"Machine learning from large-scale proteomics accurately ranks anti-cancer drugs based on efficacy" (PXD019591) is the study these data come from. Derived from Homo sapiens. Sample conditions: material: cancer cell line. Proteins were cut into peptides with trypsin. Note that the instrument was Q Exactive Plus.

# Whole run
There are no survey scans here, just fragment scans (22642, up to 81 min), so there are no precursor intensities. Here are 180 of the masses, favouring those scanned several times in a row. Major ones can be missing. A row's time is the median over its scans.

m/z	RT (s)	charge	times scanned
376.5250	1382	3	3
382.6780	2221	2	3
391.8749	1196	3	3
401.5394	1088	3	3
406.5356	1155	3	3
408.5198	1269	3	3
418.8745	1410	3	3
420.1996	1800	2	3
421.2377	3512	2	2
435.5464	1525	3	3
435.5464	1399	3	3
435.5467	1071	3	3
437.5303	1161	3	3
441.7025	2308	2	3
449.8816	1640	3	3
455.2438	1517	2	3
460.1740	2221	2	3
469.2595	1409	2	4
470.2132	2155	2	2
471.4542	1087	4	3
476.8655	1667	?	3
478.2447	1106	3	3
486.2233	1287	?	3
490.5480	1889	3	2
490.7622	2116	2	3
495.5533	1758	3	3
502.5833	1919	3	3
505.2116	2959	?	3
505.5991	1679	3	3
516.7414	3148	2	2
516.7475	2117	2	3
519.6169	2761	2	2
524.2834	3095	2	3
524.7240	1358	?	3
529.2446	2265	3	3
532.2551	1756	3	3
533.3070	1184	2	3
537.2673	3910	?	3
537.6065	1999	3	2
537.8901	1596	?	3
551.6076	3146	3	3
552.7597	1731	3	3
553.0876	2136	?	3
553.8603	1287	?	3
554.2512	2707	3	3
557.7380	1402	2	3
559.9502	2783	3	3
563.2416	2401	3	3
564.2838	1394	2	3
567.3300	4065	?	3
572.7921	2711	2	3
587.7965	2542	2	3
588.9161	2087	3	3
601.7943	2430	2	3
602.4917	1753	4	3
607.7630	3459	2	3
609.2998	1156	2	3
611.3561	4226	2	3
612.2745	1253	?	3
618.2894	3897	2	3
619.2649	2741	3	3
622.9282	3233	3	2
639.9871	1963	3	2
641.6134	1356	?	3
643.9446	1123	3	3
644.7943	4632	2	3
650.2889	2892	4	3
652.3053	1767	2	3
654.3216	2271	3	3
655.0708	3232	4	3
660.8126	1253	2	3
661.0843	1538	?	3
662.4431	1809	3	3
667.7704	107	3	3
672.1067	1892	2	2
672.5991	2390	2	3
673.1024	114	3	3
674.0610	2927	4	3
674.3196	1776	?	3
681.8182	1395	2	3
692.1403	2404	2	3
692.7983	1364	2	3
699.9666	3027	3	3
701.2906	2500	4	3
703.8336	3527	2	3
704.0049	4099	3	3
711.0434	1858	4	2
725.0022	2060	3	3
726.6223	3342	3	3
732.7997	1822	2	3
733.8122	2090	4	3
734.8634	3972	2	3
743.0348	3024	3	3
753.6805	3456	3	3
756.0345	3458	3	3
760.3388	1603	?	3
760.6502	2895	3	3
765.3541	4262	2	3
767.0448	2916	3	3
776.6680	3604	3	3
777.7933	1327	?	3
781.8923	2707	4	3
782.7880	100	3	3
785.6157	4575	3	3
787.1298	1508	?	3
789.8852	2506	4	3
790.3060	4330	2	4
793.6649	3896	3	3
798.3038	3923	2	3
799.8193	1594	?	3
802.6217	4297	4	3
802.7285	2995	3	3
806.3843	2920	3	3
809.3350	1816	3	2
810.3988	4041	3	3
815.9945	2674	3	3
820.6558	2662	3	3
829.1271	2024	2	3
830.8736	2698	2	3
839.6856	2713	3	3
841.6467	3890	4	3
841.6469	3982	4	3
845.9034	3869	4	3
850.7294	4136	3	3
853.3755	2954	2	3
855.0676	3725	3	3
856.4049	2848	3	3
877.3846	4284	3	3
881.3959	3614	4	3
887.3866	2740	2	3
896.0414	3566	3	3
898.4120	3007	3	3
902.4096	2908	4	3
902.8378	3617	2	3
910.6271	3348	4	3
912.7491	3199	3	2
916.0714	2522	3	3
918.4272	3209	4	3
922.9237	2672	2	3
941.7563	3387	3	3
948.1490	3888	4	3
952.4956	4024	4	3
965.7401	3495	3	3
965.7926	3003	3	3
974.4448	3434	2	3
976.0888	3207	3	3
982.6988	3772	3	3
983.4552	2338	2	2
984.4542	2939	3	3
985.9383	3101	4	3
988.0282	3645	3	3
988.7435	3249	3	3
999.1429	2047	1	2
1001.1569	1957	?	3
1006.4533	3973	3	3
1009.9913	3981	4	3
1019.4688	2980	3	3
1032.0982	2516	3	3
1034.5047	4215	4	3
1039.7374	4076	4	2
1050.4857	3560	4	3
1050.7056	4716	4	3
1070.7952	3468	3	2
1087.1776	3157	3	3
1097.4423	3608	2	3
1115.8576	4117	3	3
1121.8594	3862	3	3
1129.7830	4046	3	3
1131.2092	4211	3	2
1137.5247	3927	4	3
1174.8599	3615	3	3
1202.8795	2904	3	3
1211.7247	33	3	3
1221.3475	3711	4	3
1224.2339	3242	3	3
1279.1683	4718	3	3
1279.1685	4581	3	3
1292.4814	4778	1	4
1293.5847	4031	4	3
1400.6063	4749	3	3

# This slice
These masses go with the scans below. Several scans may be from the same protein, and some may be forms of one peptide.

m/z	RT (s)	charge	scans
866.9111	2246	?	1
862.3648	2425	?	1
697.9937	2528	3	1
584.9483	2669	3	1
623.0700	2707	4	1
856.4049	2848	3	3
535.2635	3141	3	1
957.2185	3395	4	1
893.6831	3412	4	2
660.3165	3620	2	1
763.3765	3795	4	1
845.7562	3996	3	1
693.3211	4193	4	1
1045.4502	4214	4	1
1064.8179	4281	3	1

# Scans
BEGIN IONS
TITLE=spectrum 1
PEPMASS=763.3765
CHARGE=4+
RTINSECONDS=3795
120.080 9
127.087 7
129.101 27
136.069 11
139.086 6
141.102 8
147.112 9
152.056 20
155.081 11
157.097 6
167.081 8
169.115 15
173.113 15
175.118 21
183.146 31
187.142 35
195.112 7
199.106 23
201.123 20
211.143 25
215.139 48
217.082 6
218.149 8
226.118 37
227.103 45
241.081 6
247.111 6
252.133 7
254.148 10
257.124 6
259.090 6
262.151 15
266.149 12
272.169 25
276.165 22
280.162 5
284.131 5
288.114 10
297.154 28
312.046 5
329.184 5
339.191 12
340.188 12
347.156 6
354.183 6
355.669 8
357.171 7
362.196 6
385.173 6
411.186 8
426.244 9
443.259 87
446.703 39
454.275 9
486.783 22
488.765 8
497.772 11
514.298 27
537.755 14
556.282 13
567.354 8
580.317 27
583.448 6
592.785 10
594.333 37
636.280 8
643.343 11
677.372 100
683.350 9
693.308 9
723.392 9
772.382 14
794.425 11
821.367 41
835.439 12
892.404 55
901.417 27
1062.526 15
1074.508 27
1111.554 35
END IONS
Matches:
1. RLS[Phospho]AQGQAISVVGSLSSMSPLEEEAPQAK | probable
Protein: Symplekin (SYMPK, Q92797)
Assignments: y4 = 443.259, b8 = 892.404, b7 = 821.367, b8++ = 446.703, y10 = 1111.554, APQ internal = 297.154, y1-H2O = 129.101, y5 = 514.298, b10-H2O = 1074.508, y8 = 901.417, y2-NH3 = 201.123, y7 = 772.382, b10-H2O++ = 537.755, y10++ = 556.282, PLE internal = 340.188, b8-H3PO4 = 794.425, y6 = 643.343, b10-H3PO4++ = 497.772, b7-H3PO4 = 723.392, y1 = 147.112, b6 = 693.308, b7++ = 411.186, y2 = 218.149, b5 = 636.280, b2-NH3++ = 127.087, AQG internal = 257.124, b6++ = 347.156, b7-H3PO4++ = 362.196, y3-NH3 = 329.184

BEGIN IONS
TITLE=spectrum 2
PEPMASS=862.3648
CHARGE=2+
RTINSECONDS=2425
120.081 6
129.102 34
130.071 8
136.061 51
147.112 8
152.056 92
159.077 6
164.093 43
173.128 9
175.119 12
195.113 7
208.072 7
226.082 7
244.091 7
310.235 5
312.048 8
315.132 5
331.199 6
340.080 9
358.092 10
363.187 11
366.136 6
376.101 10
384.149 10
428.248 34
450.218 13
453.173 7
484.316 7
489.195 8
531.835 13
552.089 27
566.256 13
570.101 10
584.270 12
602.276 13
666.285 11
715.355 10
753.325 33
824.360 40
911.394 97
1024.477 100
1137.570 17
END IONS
Matches:
1. TGSS[Phospho]SSILSASSESSEK | possible
2. TGS[Phospho]SSSILSASSESSEK | unlikely
3. TGSSS[Phospho]SILSASSESSEK | unlikely
4. TGSSSS[Phospho]ILSASSESSEK | unlikely
Protein: Adenomatous polyposis coli protein (APC, P25054)
Assignments under the best match: y10 = 1024.477, y9 = 911.394, y8 = 824.360, y1-H2O = 129.102, y7 = 753.325, y11 = 1137.570, b7-H3PO4 = 602.276, y4 = 450.218, y6 = 666.285, y3 = 363.187, b8-H3PO4 = 715.355, b6-H3PO4 = 489.195, y1 = 147.112, b2 = 159.077, b4-H3PO4 = 315.132

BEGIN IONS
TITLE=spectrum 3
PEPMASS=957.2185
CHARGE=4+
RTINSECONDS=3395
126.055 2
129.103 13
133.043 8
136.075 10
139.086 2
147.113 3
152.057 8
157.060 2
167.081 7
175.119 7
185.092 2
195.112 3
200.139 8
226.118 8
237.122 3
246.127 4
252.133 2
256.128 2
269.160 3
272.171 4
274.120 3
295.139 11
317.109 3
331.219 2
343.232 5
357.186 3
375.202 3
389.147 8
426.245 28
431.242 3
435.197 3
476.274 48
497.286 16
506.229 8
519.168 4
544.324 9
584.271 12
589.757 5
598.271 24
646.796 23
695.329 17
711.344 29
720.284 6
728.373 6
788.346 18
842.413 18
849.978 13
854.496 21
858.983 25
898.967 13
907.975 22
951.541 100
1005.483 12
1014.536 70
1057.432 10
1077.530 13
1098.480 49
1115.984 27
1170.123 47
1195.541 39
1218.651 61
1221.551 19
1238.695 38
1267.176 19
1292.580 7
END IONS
Matches:
1. SDNSDIRPSGS[Phospho]PPPPTLPASPSNHVSSLPPFIAPPGR | possible
2. SDNSDIRPS[Phospho]GSPPPPTLPASPSNHVSSLPPFIAPPGR | possible
Protein: Histone-lysine N-methyltransferase 2C (KMT2C, Q8NEZ4)
Assignments under the best match: y9 = 951.541, y20++ = 1014.536, y24++ = 1218.651, b11-H3PO4 = 1098.480, y9++ = 476.274, y23++ = 1170.123, b12-H3PO4 = 1195.541, y12 = 1238.695, y4 = 426.245, b12-H3PO4++ = 598.271, b13-H3PO4++ = 646.796, y8 = 854.496, y25++ = 1267.176, b7 = 788.346, b14-H3PO4++ = 695.329, y5 = 497.286, b10-H2O++ = 506.229, y1 = 175.119, b13-H3PO4 = 1292.580, PS-H2O internal = 167.081, b5 = 519.168, b3 = 317.109, PP internal = 195.112, PS internal = 185.092, PAS internal = 256.128, PPG internal = 252.133

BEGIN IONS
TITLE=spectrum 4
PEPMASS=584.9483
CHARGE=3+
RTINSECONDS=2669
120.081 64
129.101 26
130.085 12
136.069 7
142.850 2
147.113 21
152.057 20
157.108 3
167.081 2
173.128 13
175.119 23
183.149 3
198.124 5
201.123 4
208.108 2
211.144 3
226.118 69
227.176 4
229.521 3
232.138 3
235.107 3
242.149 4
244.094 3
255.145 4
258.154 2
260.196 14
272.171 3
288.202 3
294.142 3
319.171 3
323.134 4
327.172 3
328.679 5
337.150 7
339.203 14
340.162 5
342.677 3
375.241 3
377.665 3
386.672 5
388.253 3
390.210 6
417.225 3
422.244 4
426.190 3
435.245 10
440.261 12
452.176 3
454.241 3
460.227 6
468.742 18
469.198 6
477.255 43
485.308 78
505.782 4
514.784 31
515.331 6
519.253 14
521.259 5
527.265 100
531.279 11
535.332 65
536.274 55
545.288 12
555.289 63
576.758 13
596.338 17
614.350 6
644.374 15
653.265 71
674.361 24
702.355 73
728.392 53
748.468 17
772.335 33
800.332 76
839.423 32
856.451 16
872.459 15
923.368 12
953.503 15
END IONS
Matches:
1. TRS[Phospho]LDFPQNEPQIK | probable
2. T[Phospho]RSLDFPQNEPQIK | unlikely
Protein: Serum response factor-binding protein 1 (SRFBP1, Q8NEF9)
Assignments under the best match: y4 = 485.308, b6 = 800.332, b6-H3PO4 = 702.355, b5 = 653.265, PQ internal = 226.118, imm F = 120.081, b5-H3PO4 = 555.289, y6 = 728.392, y8++ = 477.255, a6 = 772.335, y7-NH3 = 839.423, y1-H2O = 129.101, y1 = 147.113, y8-NH3++ = 468.742, y5-H2O = 596.338, y7 = 856.451, y8 = 953.503, PQI internal = 339.203, y2 = 260.196, y1-NH3 = 130.085, b4-H3PO4 = 440.261, y5 = 614.350, PQ-CO internal = 198.124, b9-H3PO4++ = 521.259, PQN internal = 340.162, QI internal = 242.149, NE internal = 244.094, y3 = 388.253, b2 = 258.154

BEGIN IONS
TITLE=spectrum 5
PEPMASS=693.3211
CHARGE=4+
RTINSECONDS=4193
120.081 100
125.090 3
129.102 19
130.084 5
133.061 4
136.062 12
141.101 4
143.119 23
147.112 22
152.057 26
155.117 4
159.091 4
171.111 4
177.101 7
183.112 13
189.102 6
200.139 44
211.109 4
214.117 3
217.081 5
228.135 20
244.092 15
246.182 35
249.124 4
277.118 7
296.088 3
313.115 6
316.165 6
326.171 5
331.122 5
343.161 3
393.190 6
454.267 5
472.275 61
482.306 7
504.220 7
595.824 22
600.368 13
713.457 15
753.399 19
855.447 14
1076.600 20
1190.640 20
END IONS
Matches:
1. NIDQSEFEGFS[Phospho]FVNSEFLKPEVK | confident
Protein: Isoform Beta-II of Protein kinase C beta type (PRKCB, P05771-2)
Assignments: imm F = 120.081, y4 = 472.275, a2 = 200.139, y2 = 246.182, y10++ = 595.824, y1 = 147.112, y10 = 1190.640, y9 = 1076.600, b2 = 228.135, y1-H2O = 129.102, y13-H3PO4++ = 753.399, y6 = 713.457, DQ internal = 244.092, y15-H3PO4++ = 855.447, y5 = 600.368, EF internal = 277.118, DQS-H2O internal = 313.115, PEV internal = 326.171, SE internal = 217.081, DQS internal = 331.122, y1-NH3 = 130.084, y4-H2O = 454.267, EF-CO internal = 249.124, b2-NH3 = 211.109, VN internal = 214.117, b3 = 343.161

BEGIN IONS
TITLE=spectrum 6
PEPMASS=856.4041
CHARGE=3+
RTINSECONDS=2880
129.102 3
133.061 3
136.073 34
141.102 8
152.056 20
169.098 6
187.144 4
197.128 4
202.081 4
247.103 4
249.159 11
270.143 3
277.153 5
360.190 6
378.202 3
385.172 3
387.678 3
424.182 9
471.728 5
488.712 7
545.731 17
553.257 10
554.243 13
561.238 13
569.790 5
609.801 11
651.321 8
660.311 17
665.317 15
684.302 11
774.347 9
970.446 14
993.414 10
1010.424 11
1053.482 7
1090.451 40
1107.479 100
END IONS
Matches:
1. APTDDDKNIYLTLPPNDHVNSNN | probable
Protein: Low affinity immunoglobulin gamma Fc region receptor II-a (FCGR2A, P12318) (or a close relative)
Assignments: y10 = 1107.479, y10-NH3 = 1090.451, imm Y = 136.073, PPNDHV internal = 660.311, y10-NH3++ = 545.731, b12-H2O++ = 665.317, b9 = 970.446, y10++ = 554.243, PPNDH internal = 561.238, y9 = 1010.424, y6 = 684.302, IY-CO internal = 249.159, PPND internal = 424.182, a2 = 141.102, b2 = 169.098, YLT-H2O internal = 360.190, IY internal = 277.153, NS internal = 202.081, y2 = 247.103, b4 = 385.172, b3 = 270.143, YLT internal = 378.202, y1 = 133.061

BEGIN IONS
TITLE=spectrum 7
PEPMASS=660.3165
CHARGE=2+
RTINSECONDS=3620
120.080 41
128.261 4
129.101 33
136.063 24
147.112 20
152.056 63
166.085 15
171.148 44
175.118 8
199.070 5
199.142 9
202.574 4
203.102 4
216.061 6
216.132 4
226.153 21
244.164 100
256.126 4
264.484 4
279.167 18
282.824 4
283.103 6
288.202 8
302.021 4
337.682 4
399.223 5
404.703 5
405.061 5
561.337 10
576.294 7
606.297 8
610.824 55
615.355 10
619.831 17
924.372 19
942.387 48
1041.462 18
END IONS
Matches:
1. KSSTGS[Phospho]ISNVLF | unlikely
2. KSS[Phospho]TGSISNVLF | unlikely
3. KSST[Phospho]GSISNVLF | unlikely
Protein: DENN domain-containing protein 4C (DENND4C, Q5VZ89), if the peptide is right
Assignments under the best match: b9 = 942.387, imm F = 120.080, b9-H2O = 924.372, b10 = 1041.462, y2 = 279.167, y1 = 166.085, b2 = 216.132

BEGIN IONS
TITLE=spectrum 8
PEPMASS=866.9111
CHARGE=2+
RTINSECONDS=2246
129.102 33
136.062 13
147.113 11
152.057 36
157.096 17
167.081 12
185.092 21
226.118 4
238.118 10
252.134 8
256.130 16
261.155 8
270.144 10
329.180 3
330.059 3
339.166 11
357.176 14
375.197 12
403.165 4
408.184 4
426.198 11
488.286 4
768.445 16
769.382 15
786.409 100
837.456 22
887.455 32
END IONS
Matches:
1. SPATSC[Carbamidomethyl]ELTPSNLNNK | confident
Protein: Rho GTPase-activating protein 11A (ARHGAP11A, Q6P4F7)
Assignments: y7 = 786.409, y1-H2O = 129.102, y8 = 887.455, b2 = 185.092, a2 = 157.096, b3 = 256.130, y7-NH3 = 769.382, b4 = 357.176, b2-H2O = 167.081, y3 = 375.197, b4-H2O = 339.166, y1 = 147.113, b5-H2O = 426.198, PAT internal = 270.144, b3-H2O = 238.118, PAT-H2O internal = 252.134, y2 = 261.155, y4 = 488.286, C[Carbamidomethyl]EL internal = 403.165, a4 = 329.180

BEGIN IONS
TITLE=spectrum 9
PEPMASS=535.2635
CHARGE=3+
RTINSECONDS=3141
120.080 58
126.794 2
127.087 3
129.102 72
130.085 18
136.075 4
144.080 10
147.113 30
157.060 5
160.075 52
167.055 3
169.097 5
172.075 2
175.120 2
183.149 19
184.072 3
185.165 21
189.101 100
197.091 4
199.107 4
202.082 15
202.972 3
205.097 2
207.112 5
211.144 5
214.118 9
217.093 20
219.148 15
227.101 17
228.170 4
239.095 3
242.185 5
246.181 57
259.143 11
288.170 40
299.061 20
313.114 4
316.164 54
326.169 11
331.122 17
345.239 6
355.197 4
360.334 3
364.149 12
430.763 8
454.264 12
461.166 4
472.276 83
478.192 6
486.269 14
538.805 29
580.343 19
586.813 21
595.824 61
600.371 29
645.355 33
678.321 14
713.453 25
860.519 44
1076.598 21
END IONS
Compared with scan 5, this peptide measures about 1166.49 Da lighter. The peaks in common include scan 5's y1, y2, y4, y5, y6, y9 and y10++.
Matches:
1. S[Phospho]FVNSEFLKPEVK | confident
Protein: Isoform Beta-II of Protein kinase C beta type (PRKCB, P05771-2)
Assignments: y4 = 472.276, y1-H2O = 129.102, y10++ = 595.824, imm F = 120.080, y2 = 246.181, b3-H3PO4 = 316.164, y7 = 860.519, y11++ = 645.355, y1 = 147.113, y9++ = 538.805, y5 = 600.371, y6 = 713.453, y10-H2O++ = 586.813, y9 = 1076.598, y1-NH3 = 130.085, NSE internal = 331.122, PE internal = 227.101, NS internal = 202.082, y4-H2O = 454.264, SEF internal = 364.149, PEV internal = 326.169, VN internal = 214.118, y7++ = 430.763, NSEF internal = 478.192, LK internal = 242.185, NSE-H2O internal = 313.114, KPE internal = 355.197, PE-CO internal = 199.107, y2-H2O = 228.170, NS-H2O internal = 184.072

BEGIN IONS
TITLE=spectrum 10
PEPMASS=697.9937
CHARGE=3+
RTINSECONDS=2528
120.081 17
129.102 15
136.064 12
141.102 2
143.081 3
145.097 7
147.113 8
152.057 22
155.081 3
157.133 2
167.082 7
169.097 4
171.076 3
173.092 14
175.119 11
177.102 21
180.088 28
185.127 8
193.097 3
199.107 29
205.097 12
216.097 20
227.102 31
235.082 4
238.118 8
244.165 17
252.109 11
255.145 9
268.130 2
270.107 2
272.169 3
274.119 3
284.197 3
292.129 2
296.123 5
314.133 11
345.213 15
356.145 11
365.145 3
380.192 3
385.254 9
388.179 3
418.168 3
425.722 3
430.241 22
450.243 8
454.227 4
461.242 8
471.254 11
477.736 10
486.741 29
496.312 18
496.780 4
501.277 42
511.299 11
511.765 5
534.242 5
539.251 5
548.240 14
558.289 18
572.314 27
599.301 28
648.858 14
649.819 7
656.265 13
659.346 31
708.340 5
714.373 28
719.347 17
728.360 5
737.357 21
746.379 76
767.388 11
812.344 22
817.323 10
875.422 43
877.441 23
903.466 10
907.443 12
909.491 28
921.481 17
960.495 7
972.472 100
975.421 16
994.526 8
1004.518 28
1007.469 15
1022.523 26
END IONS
Matches:
1. ELS[Phospho]RPGDLATPESSAAASPR | confident
Protein: Spermatogenesis-associated protein 2-like protein (SPATA2L, Q8IUW3)
Assignments: y10 = 972.472, y8 = 746.379, y9 = 875.422, y5 = 501.277, y7 = 659.346, y10++ = 486.741, y6 = 572.314, b10-H3PO4 = 1022.523, y4 = 430.241, b7-H3PO4 = 737.357, b9-H3PO4 = 921.481, PES internal = 314.133, y1 = 175.119, b7-H2O = 817.323, y10-H2O++ = 477.736, y2-NH3 = 255.145, b9-H3PO4++ = 461.242, LS[Phospho]RP internal = 534.242, b10-H3PO4++ = 511.765, PES-H2O internal = 296.123, PGDLA internal = 454.227, b8-H3PO4++ = 425.722, b7++ = 418.168, y2 = 272.169, PGD internal = 270.107

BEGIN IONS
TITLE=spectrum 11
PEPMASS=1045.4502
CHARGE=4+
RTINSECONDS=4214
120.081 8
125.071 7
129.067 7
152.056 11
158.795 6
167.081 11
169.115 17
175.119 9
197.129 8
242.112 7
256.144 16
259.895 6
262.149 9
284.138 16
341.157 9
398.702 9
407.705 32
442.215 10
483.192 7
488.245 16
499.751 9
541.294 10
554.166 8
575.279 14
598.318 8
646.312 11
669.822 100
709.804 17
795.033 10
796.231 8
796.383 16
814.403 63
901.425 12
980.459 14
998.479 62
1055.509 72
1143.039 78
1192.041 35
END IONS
Matches:
1. QSHFPETLGPPSASS[Phospho]PES[Phospho]PVLAAS[Phospho]PEPWGPSPAASPESR | unlikely
2. QSHFPETLGPPSAS[Phospho]S[Phospho]PESPVLAAS[Phospho]PEPWGPSPAASPESR | unlikely
3. QSHFPETLGPPSAS[Phospho]SPES[Phospho]PVLAAS[Phospho]PEPWGPSPAASPESR | unlikely
4. QSHFPETLGPPS[Phospho]ASS[Phospho]PESPVLAAS[Phospho]PEPWGPSPAASPESR | unlikely
Protein: Chromosome alignment-maintaining phosphoprotein 1 (CHAMP1, Q96JM3), if the peptide is right
Assignments under the best match: y13++ = 669.822, y11 = 1055.509, y8 = 814.403, y10 = 998.479, y8++ = 407.705, PW internal = 284.138, PW-CO internal = 256.144, y4 = 488.245, y8-H2O = 796.383, b9-NH3 = 980.459, y5 = 575.279, y9 = 901.425, y6 = 646.312, y9-H2O++ = 442.215, y1 = 175.119, y8-H2O++ = 398.702, y2 = 262.149, y10++ = 499.751, PWG internal = 341.157, imm F = 120.081, PV internal = 197.129, GPS internal = 242.112, b4-NH3 = 483.192

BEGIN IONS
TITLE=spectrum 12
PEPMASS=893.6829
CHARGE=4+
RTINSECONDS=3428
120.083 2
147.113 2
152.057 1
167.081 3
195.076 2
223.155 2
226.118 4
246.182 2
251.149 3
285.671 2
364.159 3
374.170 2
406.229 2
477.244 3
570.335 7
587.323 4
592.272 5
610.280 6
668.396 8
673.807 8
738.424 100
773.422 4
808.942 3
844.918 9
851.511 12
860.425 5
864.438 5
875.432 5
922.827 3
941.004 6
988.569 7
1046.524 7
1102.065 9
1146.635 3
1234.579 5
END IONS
Matches:
1. SS[Phospho]PQLDPLRKS[Phospho]PTMEQAVQTASAHLPAPAAVGR | possible
2. S[Phospho]SPQLDPLRKS[Phospho]PTMEQAVQTASAHLPAPAAVGR | unlikely
Protein: Protein LSM14 homolog A (LSM14A, Q8ND56)
Assignments under the best match: y8 = 738.424, y9 = 851.511, y22++ = 1102.065, y6 = 570.335, y10 = 988.569, b6-H3PO4 = 610.280, PQ internal = 226.118, y16++ = 773.422, y17++ = 808.942, y12 = 1146.635, HL internal = 251.149, y6++ = 285.671, HL-CO internal = 223.155

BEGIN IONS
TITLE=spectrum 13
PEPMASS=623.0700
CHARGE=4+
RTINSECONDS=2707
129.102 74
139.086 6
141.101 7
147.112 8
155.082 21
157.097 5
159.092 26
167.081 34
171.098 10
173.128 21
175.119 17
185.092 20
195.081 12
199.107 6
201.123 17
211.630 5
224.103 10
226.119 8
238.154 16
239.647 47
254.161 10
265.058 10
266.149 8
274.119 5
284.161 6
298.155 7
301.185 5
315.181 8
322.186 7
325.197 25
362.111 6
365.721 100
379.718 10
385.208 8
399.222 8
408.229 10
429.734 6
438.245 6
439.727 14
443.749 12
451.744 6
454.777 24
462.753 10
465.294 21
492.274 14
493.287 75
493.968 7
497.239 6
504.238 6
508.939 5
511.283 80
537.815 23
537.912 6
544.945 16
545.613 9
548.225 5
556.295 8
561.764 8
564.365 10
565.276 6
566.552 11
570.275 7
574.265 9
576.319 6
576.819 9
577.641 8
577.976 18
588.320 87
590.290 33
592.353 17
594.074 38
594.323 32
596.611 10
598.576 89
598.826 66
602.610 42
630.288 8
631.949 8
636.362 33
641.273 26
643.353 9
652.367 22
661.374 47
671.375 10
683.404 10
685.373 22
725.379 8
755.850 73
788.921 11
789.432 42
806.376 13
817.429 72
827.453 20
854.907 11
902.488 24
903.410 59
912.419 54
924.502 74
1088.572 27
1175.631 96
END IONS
Matches:
1. RPAPAVS[Phospho]PGSWKPGPPGSPRPWK | confident
Protein: Chromosome alignment-maintaining phosphoprotein 1 (CHAMP1, Q96JM3)
Assignments: y11 = 1175.631, parent-H3PO4++++ = 598.576, y11++ = 588.320, y9++ = 511.283, b5 = 493.287, y8 = 924.502, y1-H2O = 129.102, y15++ = 817.429, parent-H3PO4++++ M+1 = 598.826, b7-H3PO4 = 661.374, b11-H3PO4 = 1088.572, imm W = 159.092, b3 = 325.197, b10-H3PO4 = 902.488, y12++ = 652.367, a5 = 465.294, y7 = 827.453, b6 = 592.353, y14++ = 788.921, y5 = 683.404, y8++ = 462.753, b2 = 254.161, b8-H3PO4++ = 379.718, b9-H3PO4++ = 408.229, y12-H2O++ = 643.353, PAP internal = 266.149, y2-H2O = 315.181, y1 = 147.112, y16+++ = 577.641, SPRP internal = 438.245, b10-H3PO4++ = 451.744, b4++ = 211.630

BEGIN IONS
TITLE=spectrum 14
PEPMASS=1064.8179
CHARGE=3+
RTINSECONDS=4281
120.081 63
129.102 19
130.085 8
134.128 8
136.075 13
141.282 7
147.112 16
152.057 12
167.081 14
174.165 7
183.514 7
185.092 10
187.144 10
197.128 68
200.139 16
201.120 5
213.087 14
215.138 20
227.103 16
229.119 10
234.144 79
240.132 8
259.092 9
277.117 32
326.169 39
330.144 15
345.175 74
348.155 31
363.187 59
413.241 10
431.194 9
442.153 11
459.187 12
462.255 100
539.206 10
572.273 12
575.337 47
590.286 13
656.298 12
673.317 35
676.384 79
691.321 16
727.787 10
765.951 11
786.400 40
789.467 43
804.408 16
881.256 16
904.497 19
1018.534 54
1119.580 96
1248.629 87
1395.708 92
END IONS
Matches:
1. LTEPSYLEDS[Phospho]PEENLFETNDLTIVESK | confident
Protein: Rho GTPase-activating protein 11A (ARHGAP11A, Q6P4F7)
Assignments: y4 = 462.255, y10 = 1119.580, y12 = 1395.708, y11 = 1248.629, y6 = 676.384, y2 = 234.144, y3-H2O = 345.175, b2-H2O = 197.128, imm F = 120.081, y3 = 363.187, y9 = 1018.534, y5 = 575.337, y7 = 789.467, b7-H2O = 786.400, b3-H2O = 326.169, b6-H2O = 673.317, FE internal = 277.117, PSY internal = 348.155, b2 = 215.138, y8 = 904.497, y1-H2O = 129.102, b7 = 804.408, EP internal = 227.103, b6 = 691.321, y1 = 147.112, PSY-H2O internal = 330.144, PS-H2O internal = 167.081, imm Y = 136.075, a2 = 187.144, DL internal = 229.119, PS internal = 185.092, EE internal = 259.092, y1-NH3 = 130.085

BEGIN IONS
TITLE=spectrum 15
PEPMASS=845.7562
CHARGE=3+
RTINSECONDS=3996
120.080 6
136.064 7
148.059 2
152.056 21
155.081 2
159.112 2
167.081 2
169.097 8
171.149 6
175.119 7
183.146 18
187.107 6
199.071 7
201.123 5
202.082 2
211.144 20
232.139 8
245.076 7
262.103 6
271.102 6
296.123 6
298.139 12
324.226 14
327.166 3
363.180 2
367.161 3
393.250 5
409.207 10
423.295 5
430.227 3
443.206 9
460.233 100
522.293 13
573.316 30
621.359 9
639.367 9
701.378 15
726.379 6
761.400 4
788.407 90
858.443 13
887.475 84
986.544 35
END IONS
Matches:
1. VSEPLLSATSAS[Phospho]PTQVVSQLPMGR | likely
2. VSEPLLSATS[Phospho]ASPTQVVSQLPMGR | unlikely
Protein: Myocardin-related transcription factor A (MRTFA, Q969V6), if the peptide is right
Assignments under the best match: y4 = 460.233, y7 = 788.407, y8 = 887.475, y9 = 986.544, y5 = 573.316, PL internal = 211.144, y6 = 701.378, PLL internal = 324.226, b3-H2O = 298.139, y4-NH3 = 443.206, b6 = 639.367, b6-H2O = 621.359, b2-H2O = 169.097, y2 = 232.139, y1 = 175.119, b2 = 187.107, LS internal = 201.123, PTQ internal = 327.166, a2 = 159.112, y3 = 363.180

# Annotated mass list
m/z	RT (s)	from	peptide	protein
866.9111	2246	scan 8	SPATSC[Carbamidomethyl]ELTPSNLNNK	ARHGAP11A
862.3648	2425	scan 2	TGSS[Phospho]SSILSASSESSEK (site uncertain)	APC
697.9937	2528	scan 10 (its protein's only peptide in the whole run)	ELS[Phospho]RPGDLATPESSAAASPR	SPATA2L (rests on one peptide)
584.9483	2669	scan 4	TRS[Phospho]LDFPQNEPQIK (site uncertain)	SRFBP1
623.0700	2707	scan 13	RPAPAVS[Phospho]PGSWKPGPPGSPRPWK	CHAMP1
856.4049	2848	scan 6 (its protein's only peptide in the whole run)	APTDDDKNIYLTLPPNDHVNSNN	FCGR2A (or a close relative) (rests on one peptide)
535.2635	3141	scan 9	S[Phospho]FVNSEFLKPEVK	PRKCB
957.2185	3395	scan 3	SDNSDIRPSGS[Phospho]PPPPTLPASPSNHVSSLPPFIAPPGR (site uncertain)	KMT2C
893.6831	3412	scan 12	SS[Phospho]PQLDPLRKS[Phospho]PTMEQAVQTASAHLPAPAAVGR (site uncertain)	LSM14A
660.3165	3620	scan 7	KSSTGS[Phospho]ISNVLF (only a guess)	DENND4C, if the peptide is right
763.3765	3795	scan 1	RLS[Phospho]AQGQAISVVGSLSSMSPLEEEAPQAK	SYMPK
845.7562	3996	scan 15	VSEPLLSATSAS[Phospho]PTQVVSQLPMGR (uncertain)	MRTFA, if the peptide is right
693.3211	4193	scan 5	NIDQSEFEGFS[Phospho]FVNSEFLKPEVK	PRKCB
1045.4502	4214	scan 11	QSHFPETLGPPSASS[Phospho]PES[Phospho]PVLAAS[Phospho]PEPWGPSPAASPESR (only a guess)	CHAMP1, if the peptide is right
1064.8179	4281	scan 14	LTEPSYLEDS[Phospho]PEENLFETNDLTIVESK	ARHGAP11A

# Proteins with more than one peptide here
- Scans 5 and 9: 2 peptides of Isoform Beta-II of Protein kinase C beta type (PRKCB, P05771-2). These scans cover residues 650-672 of its 673 residues.
- Scans 8 and 14: 2 peptides of Rho GTPase-activating protein 11A (ARHGAP11A, Q6P4F7). These scans cover residues 559-574 and 629-655 of its 1023 residues.